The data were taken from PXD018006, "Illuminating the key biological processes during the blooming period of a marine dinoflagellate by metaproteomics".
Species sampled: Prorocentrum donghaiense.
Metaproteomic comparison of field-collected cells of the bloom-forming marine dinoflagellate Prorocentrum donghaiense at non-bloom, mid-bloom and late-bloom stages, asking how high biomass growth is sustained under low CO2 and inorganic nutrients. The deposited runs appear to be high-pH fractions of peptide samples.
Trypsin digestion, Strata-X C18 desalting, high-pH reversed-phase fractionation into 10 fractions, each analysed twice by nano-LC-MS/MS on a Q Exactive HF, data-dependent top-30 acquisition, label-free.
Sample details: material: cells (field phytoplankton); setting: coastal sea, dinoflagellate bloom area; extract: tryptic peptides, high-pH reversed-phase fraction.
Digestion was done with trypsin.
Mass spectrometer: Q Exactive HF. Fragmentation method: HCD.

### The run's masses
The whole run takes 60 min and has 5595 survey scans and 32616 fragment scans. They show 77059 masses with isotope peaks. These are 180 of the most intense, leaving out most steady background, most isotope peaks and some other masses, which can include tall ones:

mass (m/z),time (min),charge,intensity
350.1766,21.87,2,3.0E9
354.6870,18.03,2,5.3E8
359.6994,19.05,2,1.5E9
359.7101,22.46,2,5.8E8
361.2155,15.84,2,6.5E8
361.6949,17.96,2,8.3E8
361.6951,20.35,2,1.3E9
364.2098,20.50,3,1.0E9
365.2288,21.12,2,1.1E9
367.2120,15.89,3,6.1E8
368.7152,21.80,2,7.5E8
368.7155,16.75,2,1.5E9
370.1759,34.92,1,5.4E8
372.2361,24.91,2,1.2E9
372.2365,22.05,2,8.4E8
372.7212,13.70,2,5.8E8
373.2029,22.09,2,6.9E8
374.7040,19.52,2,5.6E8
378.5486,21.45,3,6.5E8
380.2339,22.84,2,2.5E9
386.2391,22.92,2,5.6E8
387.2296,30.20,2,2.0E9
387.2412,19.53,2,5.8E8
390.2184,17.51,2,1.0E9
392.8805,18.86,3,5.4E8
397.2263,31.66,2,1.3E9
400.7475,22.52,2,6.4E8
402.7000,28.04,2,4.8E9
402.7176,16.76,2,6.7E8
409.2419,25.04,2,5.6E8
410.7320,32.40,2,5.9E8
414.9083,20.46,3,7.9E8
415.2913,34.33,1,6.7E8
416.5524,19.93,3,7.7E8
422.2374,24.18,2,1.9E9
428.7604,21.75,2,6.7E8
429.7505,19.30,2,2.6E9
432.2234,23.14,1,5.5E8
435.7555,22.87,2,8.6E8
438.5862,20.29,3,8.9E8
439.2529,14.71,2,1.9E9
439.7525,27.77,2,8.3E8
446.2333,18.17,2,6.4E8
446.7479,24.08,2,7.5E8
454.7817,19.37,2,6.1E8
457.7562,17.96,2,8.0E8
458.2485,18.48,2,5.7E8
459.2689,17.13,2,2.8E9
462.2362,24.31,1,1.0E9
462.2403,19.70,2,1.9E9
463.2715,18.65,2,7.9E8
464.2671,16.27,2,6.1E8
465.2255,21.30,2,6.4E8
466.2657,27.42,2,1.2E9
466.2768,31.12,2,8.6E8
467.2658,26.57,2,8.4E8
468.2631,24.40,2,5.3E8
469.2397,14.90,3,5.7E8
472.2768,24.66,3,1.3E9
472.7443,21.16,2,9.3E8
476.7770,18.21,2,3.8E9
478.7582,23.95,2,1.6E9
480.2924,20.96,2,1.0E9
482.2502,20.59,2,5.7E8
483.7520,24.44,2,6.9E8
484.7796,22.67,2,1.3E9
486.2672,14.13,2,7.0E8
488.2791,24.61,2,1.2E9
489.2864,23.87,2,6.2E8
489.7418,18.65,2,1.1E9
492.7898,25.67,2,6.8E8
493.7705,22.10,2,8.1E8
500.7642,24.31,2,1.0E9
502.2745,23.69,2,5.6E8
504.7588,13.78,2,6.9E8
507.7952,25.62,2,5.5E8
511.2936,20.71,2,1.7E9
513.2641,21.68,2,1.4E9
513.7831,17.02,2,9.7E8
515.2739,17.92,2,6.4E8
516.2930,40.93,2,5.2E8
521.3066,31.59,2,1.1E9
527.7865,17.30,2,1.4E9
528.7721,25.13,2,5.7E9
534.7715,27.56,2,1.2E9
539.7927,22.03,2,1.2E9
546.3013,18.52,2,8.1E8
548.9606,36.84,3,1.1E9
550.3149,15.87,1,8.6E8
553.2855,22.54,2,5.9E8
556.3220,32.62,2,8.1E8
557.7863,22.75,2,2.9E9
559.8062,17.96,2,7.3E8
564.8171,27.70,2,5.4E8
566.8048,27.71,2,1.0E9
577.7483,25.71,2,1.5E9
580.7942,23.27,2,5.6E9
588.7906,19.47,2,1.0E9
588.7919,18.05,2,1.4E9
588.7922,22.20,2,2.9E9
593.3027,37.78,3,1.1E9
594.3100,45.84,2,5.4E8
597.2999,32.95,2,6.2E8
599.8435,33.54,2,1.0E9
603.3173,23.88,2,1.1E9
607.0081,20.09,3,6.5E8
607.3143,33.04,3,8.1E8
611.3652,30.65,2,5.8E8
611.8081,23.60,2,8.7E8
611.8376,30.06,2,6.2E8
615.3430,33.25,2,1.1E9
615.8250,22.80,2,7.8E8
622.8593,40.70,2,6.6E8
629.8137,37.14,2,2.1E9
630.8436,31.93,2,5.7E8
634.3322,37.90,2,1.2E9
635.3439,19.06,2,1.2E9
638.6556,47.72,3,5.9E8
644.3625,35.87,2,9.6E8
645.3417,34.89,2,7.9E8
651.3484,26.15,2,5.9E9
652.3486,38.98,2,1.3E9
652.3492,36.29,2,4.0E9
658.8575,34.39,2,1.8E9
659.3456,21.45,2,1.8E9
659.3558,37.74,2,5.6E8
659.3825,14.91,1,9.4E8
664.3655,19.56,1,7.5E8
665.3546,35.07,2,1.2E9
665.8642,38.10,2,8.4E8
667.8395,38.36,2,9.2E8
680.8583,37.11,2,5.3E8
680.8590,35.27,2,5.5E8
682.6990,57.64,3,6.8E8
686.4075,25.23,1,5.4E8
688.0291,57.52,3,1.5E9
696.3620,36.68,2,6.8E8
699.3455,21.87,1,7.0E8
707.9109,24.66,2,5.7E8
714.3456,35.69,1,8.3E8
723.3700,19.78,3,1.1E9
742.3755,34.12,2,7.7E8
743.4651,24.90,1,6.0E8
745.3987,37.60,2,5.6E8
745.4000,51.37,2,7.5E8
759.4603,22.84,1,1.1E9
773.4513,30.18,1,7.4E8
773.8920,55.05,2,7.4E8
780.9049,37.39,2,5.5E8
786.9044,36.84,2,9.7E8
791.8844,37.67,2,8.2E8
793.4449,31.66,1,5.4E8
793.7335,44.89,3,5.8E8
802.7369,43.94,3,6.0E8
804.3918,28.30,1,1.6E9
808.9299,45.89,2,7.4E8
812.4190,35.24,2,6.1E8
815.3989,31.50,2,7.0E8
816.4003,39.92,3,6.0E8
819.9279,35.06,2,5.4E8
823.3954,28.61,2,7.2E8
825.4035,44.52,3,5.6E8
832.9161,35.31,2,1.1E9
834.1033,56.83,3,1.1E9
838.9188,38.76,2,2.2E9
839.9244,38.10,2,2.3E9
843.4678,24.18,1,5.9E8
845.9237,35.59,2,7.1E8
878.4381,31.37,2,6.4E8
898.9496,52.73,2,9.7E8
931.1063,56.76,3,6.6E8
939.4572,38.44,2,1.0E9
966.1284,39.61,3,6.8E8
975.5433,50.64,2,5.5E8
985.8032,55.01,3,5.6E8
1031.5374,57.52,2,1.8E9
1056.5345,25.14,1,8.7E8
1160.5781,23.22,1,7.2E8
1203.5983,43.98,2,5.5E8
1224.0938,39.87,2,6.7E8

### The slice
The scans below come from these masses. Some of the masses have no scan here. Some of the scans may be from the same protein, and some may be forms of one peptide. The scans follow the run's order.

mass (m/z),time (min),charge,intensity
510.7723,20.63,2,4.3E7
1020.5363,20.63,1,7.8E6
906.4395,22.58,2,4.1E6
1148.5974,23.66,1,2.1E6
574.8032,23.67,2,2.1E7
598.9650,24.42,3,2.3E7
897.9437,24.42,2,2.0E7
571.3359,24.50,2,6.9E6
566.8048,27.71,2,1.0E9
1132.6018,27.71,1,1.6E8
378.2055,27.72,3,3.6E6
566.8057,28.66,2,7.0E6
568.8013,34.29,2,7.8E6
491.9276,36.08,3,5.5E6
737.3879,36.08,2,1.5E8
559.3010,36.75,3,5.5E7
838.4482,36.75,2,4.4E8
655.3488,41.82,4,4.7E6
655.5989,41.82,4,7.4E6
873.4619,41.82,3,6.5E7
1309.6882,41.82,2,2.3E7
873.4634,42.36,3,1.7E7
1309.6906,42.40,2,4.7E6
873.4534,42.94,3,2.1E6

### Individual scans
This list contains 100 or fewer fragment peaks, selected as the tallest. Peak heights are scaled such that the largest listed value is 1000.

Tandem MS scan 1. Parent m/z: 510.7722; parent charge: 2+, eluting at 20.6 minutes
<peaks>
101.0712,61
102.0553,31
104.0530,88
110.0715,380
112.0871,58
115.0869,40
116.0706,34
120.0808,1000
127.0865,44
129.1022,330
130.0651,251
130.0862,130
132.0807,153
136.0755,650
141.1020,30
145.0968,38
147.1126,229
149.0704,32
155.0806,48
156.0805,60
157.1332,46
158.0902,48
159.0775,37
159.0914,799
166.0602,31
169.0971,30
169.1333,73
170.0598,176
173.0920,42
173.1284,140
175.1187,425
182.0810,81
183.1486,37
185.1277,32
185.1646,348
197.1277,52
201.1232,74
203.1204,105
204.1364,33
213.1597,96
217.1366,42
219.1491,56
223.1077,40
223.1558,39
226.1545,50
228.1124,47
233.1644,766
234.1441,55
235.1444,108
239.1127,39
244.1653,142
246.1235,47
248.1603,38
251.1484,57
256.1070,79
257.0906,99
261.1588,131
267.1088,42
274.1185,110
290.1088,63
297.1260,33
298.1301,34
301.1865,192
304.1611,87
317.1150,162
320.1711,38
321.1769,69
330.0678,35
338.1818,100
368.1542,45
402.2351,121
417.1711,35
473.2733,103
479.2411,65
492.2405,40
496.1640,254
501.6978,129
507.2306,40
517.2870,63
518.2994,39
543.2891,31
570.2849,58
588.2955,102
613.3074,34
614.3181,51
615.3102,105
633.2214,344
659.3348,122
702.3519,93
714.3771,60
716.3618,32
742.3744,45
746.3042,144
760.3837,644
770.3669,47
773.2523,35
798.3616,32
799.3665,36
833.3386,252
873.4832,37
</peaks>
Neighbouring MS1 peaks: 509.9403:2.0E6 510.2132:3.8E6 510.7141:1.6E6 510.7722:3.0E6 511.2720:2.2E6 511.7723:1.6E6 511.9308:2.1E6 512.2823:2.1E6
Sequence: FITADATGPK
Estimated confidence: near certain
From: Heat shock protein 70 (PCOR1329_LOCUS59383, A0ABN9VNM5, Prorocentrum cordatum)
Fragment ions: F immonium at 120.0808; a2 at 233.1644; y8 at 760.3837; y1-H2O at 129.1022; y1 at 147.1126; y3 at 301.1865; y2 at 244.1653; b2 at 261.1588; y1-NH3 at 130.0862; y7 at 659.3348; y4 at 402.2351; y5 at 473.2733; y6 at 588.2955; b7-H2O at 702.3519; y6-H2O at 570.2849; y2-H2O at 226.1545; y8-H2O at 742.3744

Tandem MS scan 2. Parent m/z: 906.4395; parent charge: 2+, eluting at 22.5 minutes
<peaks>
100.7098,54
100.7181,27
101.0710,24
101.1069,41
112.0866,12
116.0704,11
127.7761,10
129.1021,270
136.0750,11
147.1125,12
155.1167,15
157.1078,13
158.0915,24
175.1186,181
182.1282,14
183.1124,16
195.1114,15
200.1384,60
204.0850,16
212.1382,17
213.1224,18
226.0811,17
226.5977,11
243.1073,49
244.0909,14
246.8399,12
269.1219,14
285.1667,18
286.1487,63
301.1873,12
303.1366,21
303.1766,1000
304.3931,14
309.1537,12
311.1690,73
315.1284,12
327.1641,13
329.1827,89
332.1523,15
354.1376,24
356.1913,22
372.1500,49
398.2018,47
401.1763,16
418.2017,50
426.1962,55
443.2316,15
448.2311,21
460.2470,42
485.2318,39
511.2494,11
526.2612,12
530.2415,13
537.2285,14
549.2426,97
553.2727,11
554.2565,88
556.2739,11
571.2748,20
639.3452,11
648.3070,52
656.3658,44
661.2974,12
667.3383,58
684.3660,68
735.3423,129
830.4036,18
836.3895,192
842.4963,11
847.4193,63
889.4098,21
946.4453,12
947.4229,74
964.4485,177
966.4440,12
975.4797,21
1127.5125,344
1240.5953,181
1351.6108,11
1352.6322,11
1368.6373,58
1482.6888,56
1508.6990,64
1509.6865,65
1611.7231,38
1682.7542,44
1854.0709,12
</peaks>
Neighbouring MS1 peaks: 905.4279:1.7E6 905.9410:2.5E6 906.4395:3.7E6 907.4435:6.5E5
Sequence: KAENALYQQSIM[Oxidation]DQR selected as M+1
Estimated confidence: near certain
From: Cilia- and flagella-associated protein 157 (PCOR1329_LOCUS83667, A0ABN9Y9A2, Prorocentrum cordatum)
Fragment ions: y2 at 303.1766; y1 at 175.1186; b3 at 329.1827; b3-H2O at 311.1690; b13 at 1508.6990; y2-NH3 at 286.1487; b2 at 200.1384; y11 at 1368.6373; y12 at 1482.6888; b4-NH3 at 426.1962; y3 at 418.2017; y14 at 1682.7542; a1 at 101.1069; y13 at 1611.7231; y1-NH3 at 158.0915; Q immonium at 101.0710; y2-H2O at 285.1667; internal EN-H2O at 226.0811; b2-NH3 at 183.1124; y3-NH3 at 401.1763; b4 at 443.2316; b2-H2O at 182.1282; internal EN at 244.0909; y1-H2O at 157.1078; y5-NH3 at 661.2974; R-NH3 immonium at 112.0866; a3 at 301.1873; internal AEN at 315.1284; y8++ at 511.2494; Y immonium at 136.0750; y11-NH3 at 1351.6108

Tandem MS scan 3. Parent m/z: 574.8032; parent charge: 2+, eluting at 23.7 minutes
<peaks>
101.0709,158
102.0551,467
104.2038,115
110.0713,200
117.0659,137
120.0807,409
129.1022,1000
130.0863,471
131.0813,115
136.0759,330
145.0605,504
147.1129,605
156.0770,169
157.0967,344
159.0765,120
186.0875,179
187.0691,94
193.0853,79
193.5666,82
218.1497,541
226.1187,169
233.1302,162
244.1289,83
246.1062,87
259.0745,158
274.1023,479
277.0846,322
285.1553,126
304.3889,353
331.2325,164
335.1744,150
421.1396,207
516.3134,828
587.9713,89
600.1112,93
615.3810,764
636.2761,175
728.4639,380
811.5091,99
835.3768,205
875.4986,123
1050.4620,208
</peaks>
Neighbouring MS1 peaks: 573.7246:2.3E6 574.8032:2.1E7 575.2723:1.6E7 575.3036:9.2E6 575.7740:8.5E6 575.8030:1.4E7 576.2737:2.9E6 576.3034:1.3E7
Sequence: SGEM[Oxidation]LVGQIAK
Estimated confidence: near certain
From: Heat shock protein 70 (PCOR1329_LOCUS59383, A0ABN9VNM5, Prorocentrum cordatum)
Fragment ions: y1-H2O at 129.1022; y5 at 516.3134; y6 at 615.3810; y1 at 147.1129; y2 at 218.1497; b2 at 145.0605; b3 at 274.1023; y1-NH3 at 130.0863; E immonium at 102.0551; y7 at 728.4639; internal VG at 157.0967; internal EM[Oxidation] at 277.0846; b4 at 421.1396; internal GQ at 186.0875; y3 at 331.2325; internal EM[Oxidation]-H2O at 259.0745; Q immonium at 101.0709; a2 at 117.0659; internal VGQ at 285.1553; y8 at 875.4986; internal GE-CO at 159.0765; internal GE at 187.0691; a3 at 246.1062

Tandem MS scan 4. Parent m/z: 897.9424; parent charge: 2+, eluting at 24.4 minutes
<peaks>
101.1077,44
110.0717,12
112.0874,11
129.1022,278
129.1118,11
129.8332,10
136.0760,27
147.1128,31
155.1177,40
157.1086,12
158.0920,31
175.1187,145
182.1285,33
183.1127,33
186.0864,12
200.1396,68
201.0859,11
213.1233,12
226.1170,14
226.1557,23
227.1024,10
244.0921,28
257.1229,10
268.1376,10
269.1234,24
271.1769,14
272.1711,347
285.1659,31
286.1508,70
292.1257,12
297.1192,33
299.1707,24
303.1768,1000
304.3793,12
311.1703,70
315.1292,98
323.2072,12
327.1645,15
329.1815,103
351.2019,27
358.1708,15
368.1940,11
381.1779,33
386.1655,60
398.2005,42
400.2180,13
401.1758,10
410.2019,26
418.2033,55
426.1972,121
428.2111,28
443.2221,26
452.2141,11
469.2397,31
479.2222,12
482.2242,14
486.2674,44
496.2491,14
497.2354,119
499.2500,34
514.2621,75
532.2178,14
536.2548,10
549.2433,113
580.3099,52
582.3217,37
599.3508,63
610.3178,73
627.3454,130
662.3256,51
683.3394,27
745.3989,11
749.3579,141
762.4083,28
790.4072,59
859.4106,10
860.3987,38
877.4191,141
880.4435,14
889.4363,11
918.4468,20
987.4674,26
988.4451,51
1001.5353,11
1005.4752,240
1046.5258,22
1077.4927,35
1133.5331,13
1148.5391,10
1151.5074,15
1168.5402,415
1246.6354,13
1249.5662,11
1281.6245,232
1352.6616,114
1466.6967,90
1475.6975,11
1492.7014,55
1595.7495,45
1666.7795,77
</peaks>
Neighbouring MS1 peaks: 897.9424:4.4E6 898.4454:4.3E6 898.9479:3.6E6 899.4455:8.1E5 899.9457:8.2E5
Sequence: KAENALYQQSIMDQR
Estimated confidence: near certain
From: Cilia- and flagella-associated protein 157 (PCOR1329_LOCUS83667, A0ABN9Y9A2, Prorocentrum cordatum)
Fragment ions: y2 at 303.1768; y9 at 1168.5402; y8 at 1005.4752; y10 at 1281.6245; y1 at 175.1187; y7 at 877.4191; y6 at 749.3579; b6 at 627.3454; b4-NH3 at 426.1972; b5-NH3 at 497.2354; y11 at 1352.6616; y4 at 549.2433; b3 at 329.1815; internal AEN at 315.1292; y12 at 1466.6967; y14 at 1666.7795; b5 at 514.2621; b6-NH3 at 610.3178; y2-NH3 at 286.1508; b3-H2O at 311.1703; b2 at 200.1396; a6 at 599.3508; internal AENA at 386.1655; b7 at 790.4072; b13 at 1492.7014; y3 at 418.2033; y8-NH3 at 988.4451; y5 at 662.3256; y13 at 1595.7495; a5 at 486.2674; a1 at 101.1077; y7-NH3 at 860.3987; internal AEN-H2O at 297.1192; b2-NH3 at 183.1127; b2-H2O at 182.1285; y2-H2O at 285.1659; y1-NH3 at 158.0920; internal ENAL at 428.2111; a7 at 762.4083; internal EN at 244.0921; Y immonium at 136.0760; y8-H2O at 987.4674; b4 at 443.2221; internal NAL at 299.1707; b9 at 1046.5258; y9-NH3 at 1151.5074; b5-H2O at 496.2491; y4-NH3 at 532.2178; b11 at 1246.6354; internal NA at 186.0864; y1-H2O at 157.1086; internal AE at 201.0859; R-NH3 immonium at 112.0874; precursor-NH3++ at 889.4363; R immonium at 129.1118; y3-NH3 at 401.1758; internal QQ at 257.1229; y7-H2O at 859.4106

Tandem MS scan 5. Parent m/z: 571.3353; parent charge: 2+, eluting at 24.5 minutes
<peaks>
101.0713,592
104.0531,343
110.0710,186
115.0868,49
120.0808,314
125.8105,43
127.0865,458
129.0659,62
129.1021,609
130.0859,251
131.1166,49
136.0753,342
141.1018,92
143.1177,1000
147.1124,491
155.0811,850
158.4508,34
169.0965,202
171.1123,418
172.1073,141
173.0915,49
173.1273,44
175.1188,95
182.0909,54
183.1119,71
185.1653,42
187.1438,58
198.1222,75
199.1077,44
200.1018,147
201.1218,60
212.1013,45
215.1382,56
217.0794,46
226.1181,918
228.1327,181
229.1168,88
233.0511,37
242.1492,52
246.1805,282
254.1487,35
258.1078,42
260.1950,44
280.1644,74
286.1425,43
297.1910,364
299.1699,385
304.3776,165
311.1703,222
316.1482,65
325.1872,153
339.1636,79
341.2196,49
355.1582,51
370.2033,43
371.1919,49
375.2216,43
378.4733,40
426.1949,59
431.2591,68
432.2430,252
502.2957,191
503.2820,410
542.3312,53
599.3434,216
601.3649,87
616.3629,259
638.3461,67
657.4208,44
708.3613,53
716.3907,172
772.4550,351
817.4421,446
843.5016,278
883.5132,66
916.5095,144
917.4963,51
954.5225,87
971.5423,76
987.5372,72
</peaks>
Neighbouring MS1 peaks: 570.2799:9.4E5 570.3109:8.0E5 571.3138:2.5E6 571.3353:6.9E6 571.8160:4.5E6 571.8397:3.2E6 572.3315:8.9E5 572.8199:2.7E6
Sequence: AVQAGVLAGEVK
Estimated confidence: near certain
From: Heat shock protein 70 (PCOR1329_LOCUS59383, A0ABN9VNM5, Prorocentrum cordatum)
Fragment ions: a2 at 143.1177; y1-H2O at 129.1021; Q immonium at 101.0713; y1 at 147.1124; b2 at 171.1123; y5 at 503.2820; b3 at 299.1699; y8 at 772.4550; y2 at 246.1805; y6 at 616.3629; y4 at 432.2430; y1-NH3 at 130.0859; y6-NH3 at 599.3434; internal AGV at 228.1327; y10-NH3 at 954.5225; y10 at 971.5423; internal LAG at 242.1492; internal AGVL at 341.2196; internal LAGE at 371.1919; b4 at 370.2033; y3 at 375.2216; internal AGE at 258.1078

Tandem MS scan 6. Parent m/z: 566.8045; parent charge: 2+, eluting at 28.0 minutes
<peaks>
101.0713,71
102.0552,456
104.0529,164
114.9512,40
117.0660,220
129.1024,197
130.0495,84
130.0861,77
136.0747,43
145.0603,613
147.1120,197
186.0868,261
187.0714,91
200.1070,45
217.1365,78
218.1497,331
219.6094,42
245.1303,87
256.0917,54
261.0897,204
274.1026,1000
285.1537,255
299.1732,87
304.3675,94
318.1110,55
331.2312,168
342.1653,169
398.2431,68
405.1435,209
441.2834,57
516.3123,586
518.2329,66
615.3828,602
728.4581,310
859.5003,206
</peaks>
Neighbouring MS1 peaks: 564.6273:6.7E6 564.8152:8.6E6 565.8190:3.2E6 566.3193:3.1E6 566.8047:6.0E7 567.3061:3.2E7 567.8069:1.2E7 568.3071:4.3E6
Compared with scan 3, the neutral mass is about 16.00 Da lighter. Shared peaks include that scan's b2, b3, y1, y2, y3, y5, y6 and y7. Moved by the same mass: scan 3's b4 to 405.1435, y8 to 859.5003.
Sequence: SGEMLVGQIAK
Estimated confidence: near certain
From: Heat shock protein 70 (PCOR1329_LOCUS59383, A0ABN9VNM5, Prorocentrum cordatum)
Fragment ions: b3 at 274.1026; b2 at 145.0603; y6 at 615.3828; y5 at 516.3123; E immonium at 102.0552; y2 at 218.1497; y7 at 728.4581; internal GQ at 186.0868; internal VGQ at 285.1537; a2 at 117.0660; b4 at 405.1435; y8 at 859.5003; internal EM at 261.0897; y1 at 147.1120; y1-H2O at 129.1024; y3 at 331.2312; M immonium at 104.0529; internal GE at 187.0714; internal ML at 245.1303; internal GQI at 299.1732; internal ML-CO at 217.1365; y1-NH3 at 130.0861; Q immonium at 101.0713; b5 at 518.2329; y4-H2O at 441.2834; internal GEM at 318.1110; b3-H2O at 256.0917

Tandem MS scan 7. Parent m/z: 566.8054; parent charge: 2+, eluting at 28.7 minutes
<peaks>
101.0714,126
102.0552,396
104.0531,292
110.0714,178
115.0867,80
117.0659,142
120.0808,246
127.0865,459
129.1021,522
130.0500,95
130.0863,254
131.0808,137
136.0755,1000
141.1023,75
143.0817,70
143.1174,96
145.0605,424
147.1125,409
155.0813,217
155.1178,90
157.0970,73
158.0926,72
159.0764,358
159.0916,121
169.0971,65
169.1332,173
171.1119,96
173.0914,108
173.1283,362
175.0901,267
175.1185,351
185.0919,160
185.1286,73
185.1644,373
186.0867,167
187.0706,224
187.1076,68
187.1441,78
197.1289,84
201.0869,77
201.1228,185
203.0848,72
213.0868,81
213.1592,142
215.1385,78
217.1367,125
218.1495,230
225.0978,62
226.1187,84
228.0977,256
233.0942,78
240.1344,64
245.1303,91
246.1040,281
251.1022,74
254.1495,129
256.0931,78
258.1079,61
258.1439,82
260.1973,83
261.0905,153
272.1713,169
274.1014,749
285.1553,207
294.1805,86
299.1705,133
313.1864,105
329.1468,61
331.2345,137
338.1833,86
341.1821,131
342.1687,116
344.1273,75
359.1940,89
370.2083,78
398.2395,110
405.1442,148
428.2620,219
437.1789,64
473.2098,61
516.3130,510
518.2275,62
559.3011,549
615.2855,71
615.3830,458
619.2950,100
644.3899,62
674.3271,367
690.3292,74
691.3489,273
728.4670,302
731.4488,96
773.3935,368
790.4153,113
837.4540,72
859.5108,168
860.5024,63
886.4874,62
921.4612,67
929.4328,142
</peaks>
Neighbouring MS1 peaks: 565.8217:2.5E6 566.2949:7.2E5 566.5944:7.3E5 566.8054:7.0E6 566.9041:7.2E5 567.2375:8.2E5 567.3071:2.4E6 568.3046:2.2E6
The same precursor as scan 6. Recurring here: that scan's b5, y1, y2, y3, y5, y6, y7 and y8.
Sequence: SGEMLVGQIAK
Estimated confidence: near certain
From: Heat shock protein 70 (PCOR1329_LOCUS59383, A0ABN9VNM5, Prorocentrum cordatum)
Fragment ions: b3 at 274.1014; y1-H2O at 129.1021; y5 at 516.3130; y6 at 615.3830; b2 at 145.0605; y1 at 147.1125; E immonium at 102.0552; y7 at 728.4670; M immonium at 104.0531; y1-NH3 at 130.0863; y2 at 218.1495; internal VGQ at 285.1553; y2-NH3 at 201.1228; y8 at 859.5108; b4 at 405.1442; a2 at 117.0659; y3 at 331.2345; internal GQI at 299.1705; Q immonium at 101.0714; internal LVGQ at 398.2395; internal QIA at 313.1864; internal GQIA at 370.2083; b3-H2O at 256.0931; b5 at 518.2275

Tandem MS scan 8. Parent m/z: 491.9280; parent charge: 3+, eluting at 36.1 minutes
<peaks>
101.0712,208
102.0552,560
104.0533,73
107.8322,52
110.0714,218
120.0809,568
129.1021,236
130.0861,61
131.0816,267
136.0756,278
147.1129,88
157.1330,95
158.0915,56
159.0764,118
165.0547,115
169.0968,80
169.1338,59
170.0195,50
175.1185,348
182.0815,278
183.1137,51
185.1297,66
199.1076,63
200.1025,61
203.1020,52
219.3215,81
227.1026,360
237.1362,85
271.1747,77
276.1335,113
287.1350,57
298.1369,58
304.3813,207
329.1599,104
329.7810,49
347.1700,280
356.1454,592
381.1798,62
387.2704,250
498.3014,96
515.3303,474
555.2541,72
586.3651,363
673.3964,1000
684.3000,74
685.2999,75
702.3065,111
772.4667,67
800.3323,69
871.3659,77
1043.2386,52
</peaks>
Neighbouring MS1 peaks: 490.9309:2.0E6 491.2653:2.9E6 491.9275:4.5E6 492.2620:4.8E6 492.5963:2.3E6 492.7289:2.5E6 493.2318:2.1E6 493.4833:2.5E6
Sequence: QFAPEEVSAQVLR
Estimated confidence: near certain
From: Heat shock protein 70 (PCOR1329_LOCUS59383, A0ABN9VNM5, Prorocentrum cordatum)
Fragment ions: y6 at 673.3964; internal PEE at 356.1454; F immonium at 120.0809; E immonium at 102.0552; y4 at 515.3303; y5 at 586.3651; internal PE at 227.1026; y1 at 175.1185; b3 at 347.1700; internal SA-CO at 131.0816; y3 at 387.2704; a1 at 101.0712; internal SA at 159.0764; b2 at 276.1335; b6 at 702.3065; b3-H2O at 329.1599; y4-NH3 at 498.3014; internal AP at 169.0968; y2-NH3 at 271.1747; b6-H2O at 684.3000; b5-H2O at 555.2541; y7 at 772.4667; internal PE-CO at 199.1076; internal AQ at 200.1025; internal APE at 298.1369; internal SAQ at 287.1350; y1-NH3 at 158.0915

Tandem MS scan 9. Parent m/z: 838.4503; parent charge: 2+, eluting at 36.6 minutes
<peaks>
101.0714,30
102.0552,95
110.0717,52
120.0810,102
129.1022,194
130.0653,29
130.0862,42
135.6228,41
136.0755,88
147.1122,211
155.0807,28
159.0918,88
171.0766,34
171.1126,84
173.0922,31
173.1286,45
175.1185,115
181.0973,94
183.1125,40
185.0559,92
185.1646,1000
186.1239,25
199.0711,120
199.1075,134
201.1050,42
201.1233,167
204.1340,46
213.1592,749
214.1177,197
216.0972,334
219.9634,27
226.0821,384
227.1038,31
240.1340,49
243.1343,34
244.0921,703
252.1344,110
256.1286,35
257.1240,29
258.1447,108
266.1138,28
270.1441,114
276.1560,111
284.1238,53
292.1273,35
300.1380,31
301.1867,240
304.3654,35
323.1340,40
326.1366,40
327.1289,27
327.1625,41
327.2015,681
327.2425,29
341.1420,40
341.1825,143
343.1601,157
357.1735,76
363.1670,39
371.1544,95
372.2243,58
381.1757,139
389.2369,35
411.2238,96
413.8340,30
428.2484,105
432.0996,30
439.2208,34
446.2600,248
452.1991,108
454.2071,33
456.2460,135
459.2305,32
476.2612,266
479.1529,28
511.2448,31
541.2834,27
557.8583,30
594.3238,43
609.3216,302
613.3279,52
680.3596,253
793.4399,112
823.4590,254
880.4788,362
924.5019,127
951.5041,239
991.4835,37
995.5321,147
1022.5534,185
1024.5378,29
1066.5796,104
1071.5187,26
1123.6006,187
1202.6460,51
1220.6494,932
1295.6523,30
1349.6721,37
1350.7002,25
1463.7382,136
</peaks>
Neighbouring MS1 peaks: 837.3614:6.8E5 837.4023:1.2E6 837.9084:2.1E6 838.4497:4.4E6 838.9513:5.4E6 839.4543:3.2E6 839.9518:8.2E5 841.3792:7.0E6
Sequence: IVNEPTAASLAYGLEK
Estimated confidence: near certain
From: Heat shock protein 70 (PCOR1329_LOCUS59383, A0ABN9VNM5, Prorocentrum cordatum)
Fragment ions: a2 at 185.1646; y12 at 1220.6494; b2 at 213.1592; internal NE at 244.0921; b3 at 327.2015; internal NE-H2O at 226.0821; y8 at 880.4788; internal NE-CO at 216.0972; y5 at 609.3216; y9++ at 476.2612; y6 at 680.3596; y4 at 446.2600; y9 at 951.5041; y1 at 147.1122; internal VN at 214.1177; y1-H2O at 129.1022; y11 at 1123.6006; y10 at 1022.5534; internal SL at 201.1233; internal VNE at 343.1601; internal PTAA at 341.1825; y14 at 1463.7382; b4 at 456.2460; internal PT at 199.1075; internal PTA at 270.1441; y7 at 793.4399; y2 at 276.1560; internal PTA-H2O at 252.1344; y2-H2O at 258.1447; y4-H2O at 428.2484; E immonium at 102.0552; internal PT-H2O at 181.0973; Y immonium at 136.0755; internal GL at 171.1126; y12-H2O at 1202.6460; internal SL-CO at 173.1286; y1-NH3 at 130.0862; internal NEP at 341.1420; internal SL-H2O at 183.1125; internal NEP-H2O at 323.1340; y13 at 1349.6721; internal AYG at 292.1273; y3 at 389.2369; internal LE at 243.1343; b4-NH3 at 439.2208; internal TA at 173.0922; internal EP at 227.1038; internal TA-H2O at 155.0807; internal VN-CO at 186.1239

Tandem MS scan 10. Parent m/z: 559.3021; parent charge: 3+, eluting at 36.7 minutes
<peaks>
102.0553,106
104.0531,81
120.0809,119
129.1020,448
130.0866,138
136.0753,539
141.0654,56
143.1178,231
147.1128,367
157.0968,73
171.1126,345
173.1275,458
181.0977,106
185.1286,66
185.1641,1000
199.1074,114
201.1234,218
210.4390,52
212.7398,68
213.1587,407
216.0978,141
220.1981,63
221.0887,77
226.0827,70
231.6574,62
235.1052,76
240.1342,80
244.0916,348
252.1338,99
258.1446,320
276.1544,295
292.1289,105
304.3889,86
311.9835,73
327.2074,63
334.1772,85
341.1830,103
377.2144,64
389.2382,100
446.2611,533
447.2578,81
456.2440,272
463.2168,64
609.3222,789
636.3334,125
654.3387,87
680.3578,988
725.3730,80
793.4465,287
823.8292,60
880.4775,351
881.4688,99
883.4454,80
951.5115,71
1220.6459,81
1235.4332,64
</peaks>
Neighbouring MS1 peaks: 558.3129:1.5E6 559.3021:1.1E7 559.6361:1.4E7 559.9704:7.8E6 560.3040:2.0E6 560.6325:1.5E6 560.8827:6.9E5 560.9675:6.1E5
The same neutral mass as scan 9, at another charge and at about the same time. Shared peaks include scan 9's y3, y4, y5, y6, y7, y8, y9 and y12.
Sequence: IVNEPTAASLAYGLEK
Estimated confidence: near certain
From: Heat shock protein 70 (PCOR1329_LOCUS59383, A0ABN9VNM5, Prorocentrum cordatum)
Fragment ions: a2 at 185.1641; y6 at 680.3578; y5 at 609.3222; Y immonium at 136.0753; y4 at 446.2611; internal SL-CO at 173.1275; y1-H2O at 129.1020; b2 at 213.1587; y1 at 147.1128; y8 at 880.4775; internal NE at 244.0916; internal GL at 171.1126; y2-H2O at 258.1446; y2 at 276.1544; y7 at 793.4465; b4 at 456.2440; internal GL-CO at 143.1178; internal SL at 201.1234; internal NE-CO at 216.0978; y1-NH3 at 130.0866; b6-H2O at 636.3334; internal PT at 199.1074; internal PT-H2O at 181.0977; E immonium at 102.0553; internal AYG at 292.1289; internal PTAA at 341.1830; y3 at 389.2382; b6 at 654.3387; internal YGL at 334.1772; y12 at 1220.6459; b7 at 725.3730; b9 at 883.4454; internal AY at 235.1052; y9 at 951.5115; internal NE-H2O at 226.0827; internal LA at 185.1286; internal YGLE at 463.2168; b3 at 327.2074

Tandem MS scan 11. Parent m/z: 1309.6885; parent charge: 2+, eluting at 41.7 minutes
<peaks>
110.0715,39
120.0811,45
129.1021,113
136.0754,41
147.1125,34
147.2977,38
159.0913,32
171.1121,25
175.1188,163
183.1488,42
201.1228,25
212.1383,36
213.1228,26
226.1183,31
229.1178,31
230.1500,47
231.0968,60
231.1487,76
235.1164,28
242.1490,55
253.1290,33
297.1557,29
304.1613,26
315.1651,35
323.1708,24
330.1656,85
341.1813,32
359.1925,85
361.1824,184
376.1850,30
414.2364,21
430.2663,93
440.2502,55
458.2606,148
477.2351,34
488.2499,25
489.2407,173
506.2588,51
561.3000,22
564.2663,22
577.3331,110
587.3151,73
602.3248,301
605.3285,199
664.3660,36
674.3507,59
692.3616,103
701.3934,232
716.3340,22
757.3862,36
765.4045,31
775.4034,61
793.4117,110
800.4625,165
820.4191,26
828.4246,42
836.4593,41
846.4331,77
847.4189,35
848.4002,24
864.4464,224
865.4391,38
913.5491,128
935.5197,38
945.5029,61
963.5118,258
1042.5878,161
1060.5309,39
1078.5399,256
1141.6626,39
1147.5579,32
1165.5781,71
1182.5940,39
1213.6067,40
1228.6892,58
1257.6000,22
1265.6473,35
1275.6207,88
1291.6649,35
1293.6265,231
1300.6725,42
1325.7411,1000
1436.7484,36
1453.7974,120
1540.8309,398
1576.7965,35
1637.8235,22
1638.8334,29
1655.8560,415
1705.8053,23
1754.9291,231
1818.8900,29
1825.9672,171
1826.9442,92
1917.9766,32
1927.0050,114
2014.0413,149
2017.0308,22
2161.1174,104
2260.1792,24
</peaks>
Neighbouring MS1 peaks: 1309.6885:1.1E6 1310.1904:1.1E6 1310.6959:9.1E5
Sequence: KTEVFSTAVDSQPSVEIVVLQGER
Estimated confidence: near certain
From: Heat shock protein 70 (PCOR1329_LOCUS59383, A0ABN9VNM5, Prorocentrum cordatum)
Fragment ions: y12 at 1325.7411; y15 at 1655.8560; y14 at 1540.8309; y5 at 602.3248; b9 at 963.5118; b10 at 1078.5399; y6 at 701.3934; b12 at 1293.6265; y16 at 1754.9291; b8 at 864.4464; b5 at 605.3285; y3 at 361.1824; y4 at 489.2407; y17 at 1825.9672; y7 at 800.4625; y1 at 175.1188; y9 at 1042.5878; y19 at 2014.0413; b4 at 458.2606; y8 at 913.5491; y13 at 1453.7974; y18 at 1927.0050; b7 at 793.4117; a5 at 577.3331; y20 at 2161.1174; b6 at 692.3616; a4 at 430.2663; b12-H2O at 1275.6207; internal TEV at 330.1656; b3 at 359.1925; b8-H2O at 846.4331; b5-H2O at 587.3151; b11 at 1165.5781; b7-H2O at 775.4034; b9-H2O at 945.5029; internal TE at 231.0968; b6-H2O at 674.3507; y11 at 1228.6892; b4-H2O at 440.2502; internal LQ at 242.1490; b2 at 230.1500; F immonium at 120.0811; precursor-H2O++ at 1300.6725; y15++ at 828.4246; y10 at 1141.6626; b10-H2O at 1060.5309; a9 at 935.5197; a6 at 664.3660; b2-H2O at 212.1383; b15 at 1576.7965; b8-NH3 at 847.4189; internal TEVF at 477.2351; b3-H2O at 341.1813; b18 at 1917.9766; b11-H2O at 1147.5579; internal QP at 226.1183; internal EV at 229.1178; internal EVF at 376.1850; y15-NH3 at 1638.8334; b2-NH3 at 213.1228; y2 at 304.1613; internal EV-CO at 201.1228; internal AV at 171.1121; y21 at 2260.1792; b19 at 2017.0308

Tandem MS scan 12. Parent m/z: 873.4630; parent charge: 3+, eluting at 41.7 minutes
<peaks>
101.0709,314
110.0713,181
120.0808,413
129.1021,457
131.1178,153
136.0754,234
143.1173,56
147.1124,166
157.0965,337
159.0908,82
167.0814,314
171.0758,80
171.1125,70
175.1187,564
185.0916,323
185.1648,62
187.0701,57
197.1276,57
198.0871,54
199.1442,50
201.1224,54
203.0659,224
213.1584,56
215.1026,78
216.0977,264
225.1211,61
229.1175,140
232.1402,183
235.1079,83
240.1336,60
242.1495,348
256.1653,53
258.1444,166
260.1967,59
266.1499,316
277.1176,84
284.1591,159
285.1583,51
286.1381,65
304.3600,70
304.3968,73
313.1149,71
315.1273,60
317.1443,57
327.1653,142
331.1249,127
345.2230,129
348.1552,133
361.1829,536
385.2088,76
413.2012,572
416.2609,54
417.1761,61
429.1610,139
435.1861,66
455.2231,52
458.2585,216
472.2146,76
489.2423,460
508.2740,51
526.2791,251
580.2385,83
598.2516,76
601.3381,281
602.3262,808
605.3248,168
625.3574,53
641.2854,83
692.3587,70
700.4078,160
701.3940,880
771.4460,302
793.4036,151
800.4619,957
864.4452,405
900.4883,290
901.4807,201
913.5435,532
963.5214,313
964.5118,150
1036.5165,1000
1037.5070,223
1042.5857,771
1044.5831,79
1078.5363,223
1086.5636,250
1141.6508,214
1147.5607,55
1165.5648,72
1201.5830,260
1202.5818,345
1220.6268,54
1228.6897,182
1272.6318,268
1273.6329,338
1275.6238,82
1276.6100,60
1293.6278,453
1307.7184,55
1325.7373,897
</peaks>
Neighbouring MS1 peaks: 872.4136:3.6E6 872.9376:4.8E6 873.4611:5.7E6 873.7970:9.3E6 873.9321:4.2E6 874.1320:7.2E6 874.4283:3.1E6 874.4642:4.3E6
The same neutral mass as scan 11, in a different charge state and at about the same time. The peaks in common include scan 11's y5, y6, y7, y8, y9, y10, y11 and y12.
Sequence: KTEVFSTAVDSQPSVEIVVLQGER
Estimated confidence: near certain
From: Heat shock protein 70 (PCOR1329_LOCUS59383, A0ABN9VNM5, Prorocentrum cordatum)
Fragment ions: y7 at 800.4619; y12 at 1325.7373; y6 at 701.3940; y5 at 602.3262; y9 at 1042.5857; internal PSVE at 413.2012; y1 at 175.1187; y3 at 361.1829; y8 at 913.5435; y4 at 489.2423; b12 at 1293.6278; F immonium at 120.0808; b8 at 864.4452; internal LQ at 242.1495; internal PS-CO at 157.0965; internal PS at 185.0916; internal PSV-H2O at 266.1499; Q immonium at 101.0709; internal PS-H2O at 167.0814; b9 at 963.5214; internal SQ at 216.0977; internal DS at 203.0659; b10 at 1078.5363; b4 at 458.2585; y10 at 1141.6508; y11 at 1228.6897; b5 at 605.3248; internal PSV at 284.1591; b7 at 793.4036; internal EV at 229.1175; internal DSQ at 331.1249; internal FS at 235.1079; b12-H2O at 1275.6238; internal VD at 215.1026; y4-NH3 at 472.2146; b11 at 1165.5648; internal DSQ-H2O at 313.1149; internal AV at 171.1125; b6 at 692.3587; internal AVD at 286.1381; internal IV-CO at 185.1648; b12-NH3 at 1276.6100; internal QGE at 315.1273; internal GE at 187.0701; internal IV at 213.1584; internal AV-CO at 143.1173; b11-H2O at 1147.5607; y12-H2O at 1307.7184; internal EV-CO at 201.1224; internal SQ-H2O at 198.0871; internal PSVEIV at 625.3574; internal VV at 199.1442

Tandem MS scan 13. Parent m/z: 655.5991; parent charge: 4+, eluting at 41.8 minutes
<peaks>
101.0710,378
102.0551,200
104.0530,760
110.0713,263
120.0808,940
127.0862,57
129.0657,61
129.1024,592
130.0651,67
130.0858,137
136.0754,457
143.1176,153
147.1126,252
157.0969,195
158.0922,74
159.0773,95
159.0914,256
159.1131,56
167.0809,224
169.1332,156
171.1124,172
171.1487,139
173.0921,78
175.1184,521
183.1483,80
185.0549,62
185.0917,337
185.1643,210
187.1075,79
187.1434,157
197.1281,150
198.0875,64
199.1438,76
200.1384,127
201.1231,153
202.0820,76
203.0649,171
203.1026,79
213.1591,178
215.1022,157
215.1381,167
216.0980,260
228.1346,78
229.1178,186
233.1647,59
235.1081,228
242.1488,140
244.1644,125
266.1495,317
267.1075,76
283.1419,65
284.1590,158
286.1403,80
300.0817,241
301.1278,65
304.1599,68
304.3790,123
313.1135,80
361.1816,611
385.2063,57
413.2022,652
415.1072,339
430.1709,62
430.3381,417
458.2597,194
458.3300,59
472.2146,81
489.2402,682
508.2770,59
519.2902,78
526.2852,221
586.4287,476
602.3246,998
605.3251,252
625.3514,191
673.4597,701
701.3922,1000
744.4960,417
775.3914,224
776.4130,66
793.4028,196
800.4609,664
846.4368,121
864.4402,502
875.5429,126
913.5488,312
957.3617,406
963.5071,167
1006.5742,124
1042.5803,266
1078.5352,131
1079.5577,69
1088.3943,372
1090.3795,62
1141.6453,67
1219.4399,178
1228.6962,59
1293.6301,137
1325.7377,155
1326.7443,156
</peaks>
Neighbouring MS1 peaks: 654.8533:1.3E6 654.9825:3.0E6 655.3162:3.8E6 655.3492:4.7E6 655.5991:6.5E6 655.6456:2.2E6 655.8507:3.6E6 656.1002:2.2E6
Sequence: KTEVFSTAVDSQPSVEIVVLQGER selected as M+1
Estimated confidence: near certain
From: Heat shock protein 70 (PCOR1329_LOCUS59383, A0ABN9VNM5, Prorocentrum cordatum)
Fragment ions: y6 at 701.3922; y5 at 602.3246; F immonium at 120.0808; y4 at 489.2402; y7 at 800.4609; internal PSVE at 413.2022; y3 at 361.1816; y1 at 175.1184; b8 at 864.4402; Q immonium at 101.0710; internal PSV-H2O at 266.1495; y8 at 913.5488; y9 at 1042.5803; b5 at 605.3251; b7-H2O at 775.3914; internal PSVEI at 526.2852; E immonium at 102.0551; b7 at 793.4028; b4 at 458.2597; internal PSVEIV at 625.3514; b9 at 963.5071; internal PSV at 284.1590; y12 iso1 at 1326.7443; y12 at 1325.7377; b12 at 1293.6301; b10 at 1078.5352; b8-H2O at 846.4368; y4-NH3 at 472.2146; internal AVD at 286.1403; y1-NH3 at 158.0922; y2 at 304.1599; y10 at 1141.6453; y11 at 1228.6962

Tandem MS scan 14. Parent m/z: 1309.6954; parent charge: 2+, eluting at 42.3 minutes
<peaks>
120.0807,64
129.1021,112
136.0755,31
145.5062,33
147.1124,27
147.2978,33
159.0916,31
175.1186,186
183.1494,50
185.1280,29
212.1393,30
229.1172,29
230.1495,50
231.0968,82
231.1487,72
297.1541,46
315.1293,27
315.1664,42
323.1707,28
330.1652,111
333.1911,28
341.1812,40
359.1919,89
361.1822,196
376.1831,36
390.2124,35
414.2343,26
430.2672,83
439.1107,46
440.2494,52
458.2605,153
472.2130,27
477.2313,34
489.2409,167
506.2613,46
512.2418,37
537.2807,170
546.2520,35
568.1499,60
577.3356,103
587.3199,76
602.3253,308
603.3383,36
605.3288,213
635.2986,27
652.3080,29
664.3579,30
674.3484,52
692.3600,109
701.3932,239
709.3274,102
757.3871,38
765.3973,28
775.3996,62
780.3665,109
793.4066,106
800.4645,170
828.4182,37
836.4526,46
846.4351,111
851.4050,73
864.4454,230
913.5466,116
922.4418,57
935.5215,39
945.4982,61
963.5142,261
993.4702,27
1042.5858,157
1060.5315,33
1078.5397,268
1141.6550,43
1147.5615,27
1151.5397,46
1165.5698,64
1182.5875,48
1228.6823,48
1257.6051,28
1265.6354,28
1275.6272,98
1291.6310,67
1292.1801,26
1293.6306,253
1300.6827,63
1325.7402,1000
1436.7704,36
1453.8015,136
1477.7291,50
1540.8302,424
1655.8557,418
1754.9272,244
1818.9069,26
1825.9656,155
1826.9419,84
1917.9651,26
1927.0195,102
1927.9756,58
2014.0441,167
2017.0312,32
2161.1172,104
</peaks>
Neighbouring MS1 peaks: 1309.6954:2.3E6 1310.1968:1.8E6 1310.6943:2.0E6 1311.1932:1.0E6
Same neutral mass as scan 12, in a different charge state. Recurring here: that scan's y5, y6, y7, y8, y9, y10, y11 and y12.
Sequence: KTEVFSTAVDSQPSVEIVVLQGER
Estimated confidence: very likely
From: Heat shock protein 70 (PCOR1329_LOCUS59383, A0ABN9VNM5, Prorocentrum cordatum)
Fragment ions: y12 at 1325.7402; y14 at 1540.8302; y15 at 1655.8557; y5 at 602.3253; b10 at 1078.5397; b9 at 963.5142; b12 at 1293.6306; y16 at 1754.9272; y6 at 701.3932; b8 at 864.4454; b5 at 605.3288; y3 at 361.1822; y1 at 175.1186; y7 at 800.4645; y19 at 2014.0441; y4 at 489.2409; y9 at 1042.5858; y17 at 1825.9656; b4 at 458.2605; y13 at 1453.8015; y8 at 913.5466; internal TEV at 330.1652; b8-H2O at 846.4351; b6 at 692.3600; b7 at 793.4066; y20 at 2161.1172; a5 at 577.3356; y18 at 1927.0195; b12-H2O at 1275.6272; b3 at 359.1919; a4 at 430.2672; internal TE at 231.0968; b5-H2O at 587.3199; F immonium at 120.0807; b11 at 1165.5698; precursor-H2O++ at 1300.6827; b7-H2O at 775.3996; b9-H2O at 945.4982; b4-H2O at 440.2494; b6-H2O at 674.3484; b2 at 230.1495; y11 at 1228.6823; a8 at 836.4526; y10 at 1141.6550; b3-H2O at 341.1812; a9 at 935.5215; internal EVF at 376.1831; y13-NH3 at 1436.7704; internal TEVF at 477.2313; b10-H2O at 1060.5315; b19 at 2017.0312; b2-H2O at 212.1393; internal EV at 229.1172; a12 at 1265.6354; internal QGE at 315.1293; b11-H2O at 1147.5615; y4-NH3 at 472.2130; b17 at 1818.9069; b18 at 1917.9651

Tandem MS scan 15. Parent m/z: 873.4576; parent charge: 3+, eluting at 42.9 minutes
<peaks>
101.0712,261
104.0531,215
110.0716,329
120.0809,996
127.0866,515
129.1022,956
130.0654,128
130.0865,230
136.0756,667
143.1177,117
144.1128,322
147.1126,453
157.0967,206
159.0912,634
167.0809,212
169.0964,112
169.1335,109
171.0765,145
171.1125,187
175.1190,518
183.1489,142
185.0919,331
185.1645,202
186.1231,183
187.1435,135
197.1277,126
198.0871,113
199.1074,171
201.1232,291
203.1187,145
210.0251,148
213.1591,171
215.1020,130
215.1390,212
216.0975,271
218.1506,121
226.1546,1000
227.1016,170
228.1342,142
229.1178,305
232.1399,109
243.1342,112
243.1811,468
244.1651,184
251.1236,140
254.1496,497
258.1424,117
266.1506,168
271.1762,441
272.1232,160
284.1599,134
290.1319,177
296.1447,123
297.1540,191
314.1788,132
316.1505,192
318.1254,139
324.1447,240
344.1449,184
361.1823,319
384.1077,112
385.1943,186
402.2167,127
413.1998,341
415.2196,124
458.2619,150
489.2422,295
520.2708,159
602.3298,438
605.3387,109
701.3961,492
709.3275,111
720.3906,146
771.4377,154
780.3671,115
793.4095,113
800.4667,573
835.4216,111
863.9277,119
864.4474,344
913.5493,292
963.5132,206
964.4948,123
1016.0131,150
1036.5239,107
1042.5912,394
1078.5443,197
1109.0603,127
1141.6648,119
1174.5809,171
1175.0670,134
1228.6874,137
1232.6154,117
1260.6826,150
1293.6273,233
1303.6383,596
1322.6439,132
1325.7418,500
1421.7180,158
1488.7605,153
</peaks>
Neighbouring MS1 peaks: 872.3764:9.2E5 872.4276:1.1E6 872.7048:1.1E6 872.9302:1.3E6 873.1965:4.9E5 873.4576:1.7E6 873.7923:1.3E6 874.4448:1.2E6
The same neutral mass as scan 11, in a different charge state. The peaks in common include that scan's y5, y6, y7, y8, y9, y10, y11 and y12.
Sequence: KTEVFSTAVDSQPSVEIVVLQGER
Estimated confidence: near certain
From: Heat shock protein 70 (PCOR1329_LOCUS59383, A0ABN9VNM5, Prorocentrum cordatum)
Fragment ions: F immonium at 120.0809; y7 at 800.4667; y1 at 175.1190; y12 at 1325.7418; y6 at 701.3961; y5 at 602.3298; y9 at 1042.5912; b8 at 864.4474; y3 at 361.1823; y4 at 489.2422; y8 at 913.5493; Q immonium at 101.0712; b12 at 1293.6273; b9 at 963.5132; b10 at 1078.5443; internal SVE at 316.1505; internal PSV-H2O at 266.1506; b4 at 458.2619; y11 at 1228.6874; internal PSV at 284.1599; y10 at 1141.6648; b7 at 793.4095

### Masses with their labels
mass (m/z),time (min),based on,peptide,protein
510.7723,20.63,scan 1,FITADATGPK,Heat shock protein 70 (A0ABN9VNM5)
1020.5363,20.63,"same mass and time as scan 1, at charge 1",FITADATGPK,Heat shock protein 70 (A0ABN9VNM5)
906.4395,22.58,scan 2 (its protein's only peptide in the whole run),KAENALYQQSIM[Oxidation]DQR selected as M+1,Cilia- and flagella-associated protein 157 (A0ABN9Y9A2) (rests on one peptide)
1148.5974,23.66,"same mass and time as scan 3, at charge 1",SGEM[Oxidation]LVGQIAK,Heat shock protein 70 (A0ABN9VNM5)
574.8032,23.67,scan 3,SGEM[Oxidation]LVGQIAK,Heat shock protein 70 (A0ABN9VNM5)
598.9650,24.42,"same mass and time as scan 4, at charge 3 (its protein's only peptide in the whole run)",KAENALYQQSIMDQR,Cilia- and flagella-associated protein 157 (A0ABN9Y9A2) (rests on one peptide)
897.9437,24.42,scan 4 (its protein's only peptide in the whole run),KAENALYQQSIMDQR,Cilia- and flagella-associated protein 157 (A0ABN9Y9A2) (rests on one peptide)
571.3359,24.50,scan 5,AVQAGVLAGEVK,Heat shock protein 70 (A0ABN9VNM5)
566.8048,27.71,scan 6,SGEMLVGQIAK,Heat shock protein 70 (A0ABN9VNM5)
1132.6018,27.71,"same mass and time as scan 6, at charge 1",SGEMLVGQIAK,Heat shock protein 70 (A0ABN9VNM5)
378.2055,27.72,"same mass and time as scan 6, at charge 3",SGEMLVGQIAK,Heat shock protein 70 (A0ABN9VNM5)
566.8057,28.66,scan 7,SGEMLVGQIAK,Heat shock protein 70 (A0ABN9VNM5)
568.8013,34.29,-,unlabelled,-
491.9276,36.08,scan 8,QFAPEEVSAQVLR,Heat shock protein 70 (A0ABN9VNM5)
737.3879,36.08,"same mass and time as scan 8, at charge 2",QFAPEEVSAQVLR,Heat shock protein 70 (A0ABN9VNM5)
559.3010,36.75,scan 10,IVNEPTAASLAYGLEK,Heat shock protein 70 (A0ABN9VNM5)
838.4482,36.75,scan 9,IVNEPTAASLAYGLEK,Heat shock protein 70 (A0ABN9VNM5)
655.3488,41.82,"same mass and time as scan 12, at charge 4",KTEVFSTAVDSQPSVEIVVLQGER,Heat shock protein 70 (A0ABN9VNM5)
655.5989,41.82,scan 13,KTEVFSTAVDSQPSVEIVVLQGER selected as M+1,Heat shock protein 70 (A0ABN9VNM5)
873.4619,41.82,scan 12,KTEVFSTAVDSQPSVEIVVLQGER,Heat shock protein 70 (A0ABN9VNM5)
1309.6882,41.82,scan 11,KTEVFSTAVDSQPSVEIVVLQGER,Heat shock protein 70 (A0ABN9VNM5)
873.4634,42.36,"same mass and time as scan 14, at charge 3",KTEVFSTAVDSQPSVEIVVLQGER,Heat shock protein 70 (A0ABN9VNM5)
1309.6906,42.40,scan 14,KTEVFSTAVDSQPSVEIVVLQGER,Heat shock protein 70 (A0ABN9VNM5)
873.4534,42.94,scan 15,KTEVFSTAVDSQPSVEIVVLQGER,Heat shock protein 70 (A0ABN9VNM5)

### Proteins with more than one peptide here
- Scans 1, 3, 5, 6, 7, 8, 9, 10, 11, 12, 13, 14 and 15: 6 peptides of Heat shock protein 70 (PCOR1329_LOCUS59383, A0ABN9VNM5, Prorocentrum cordatum). These scans cover residues 27-37, 90-102, 149-164, 261-270, 353-364 and 399-422 of its 623 residues.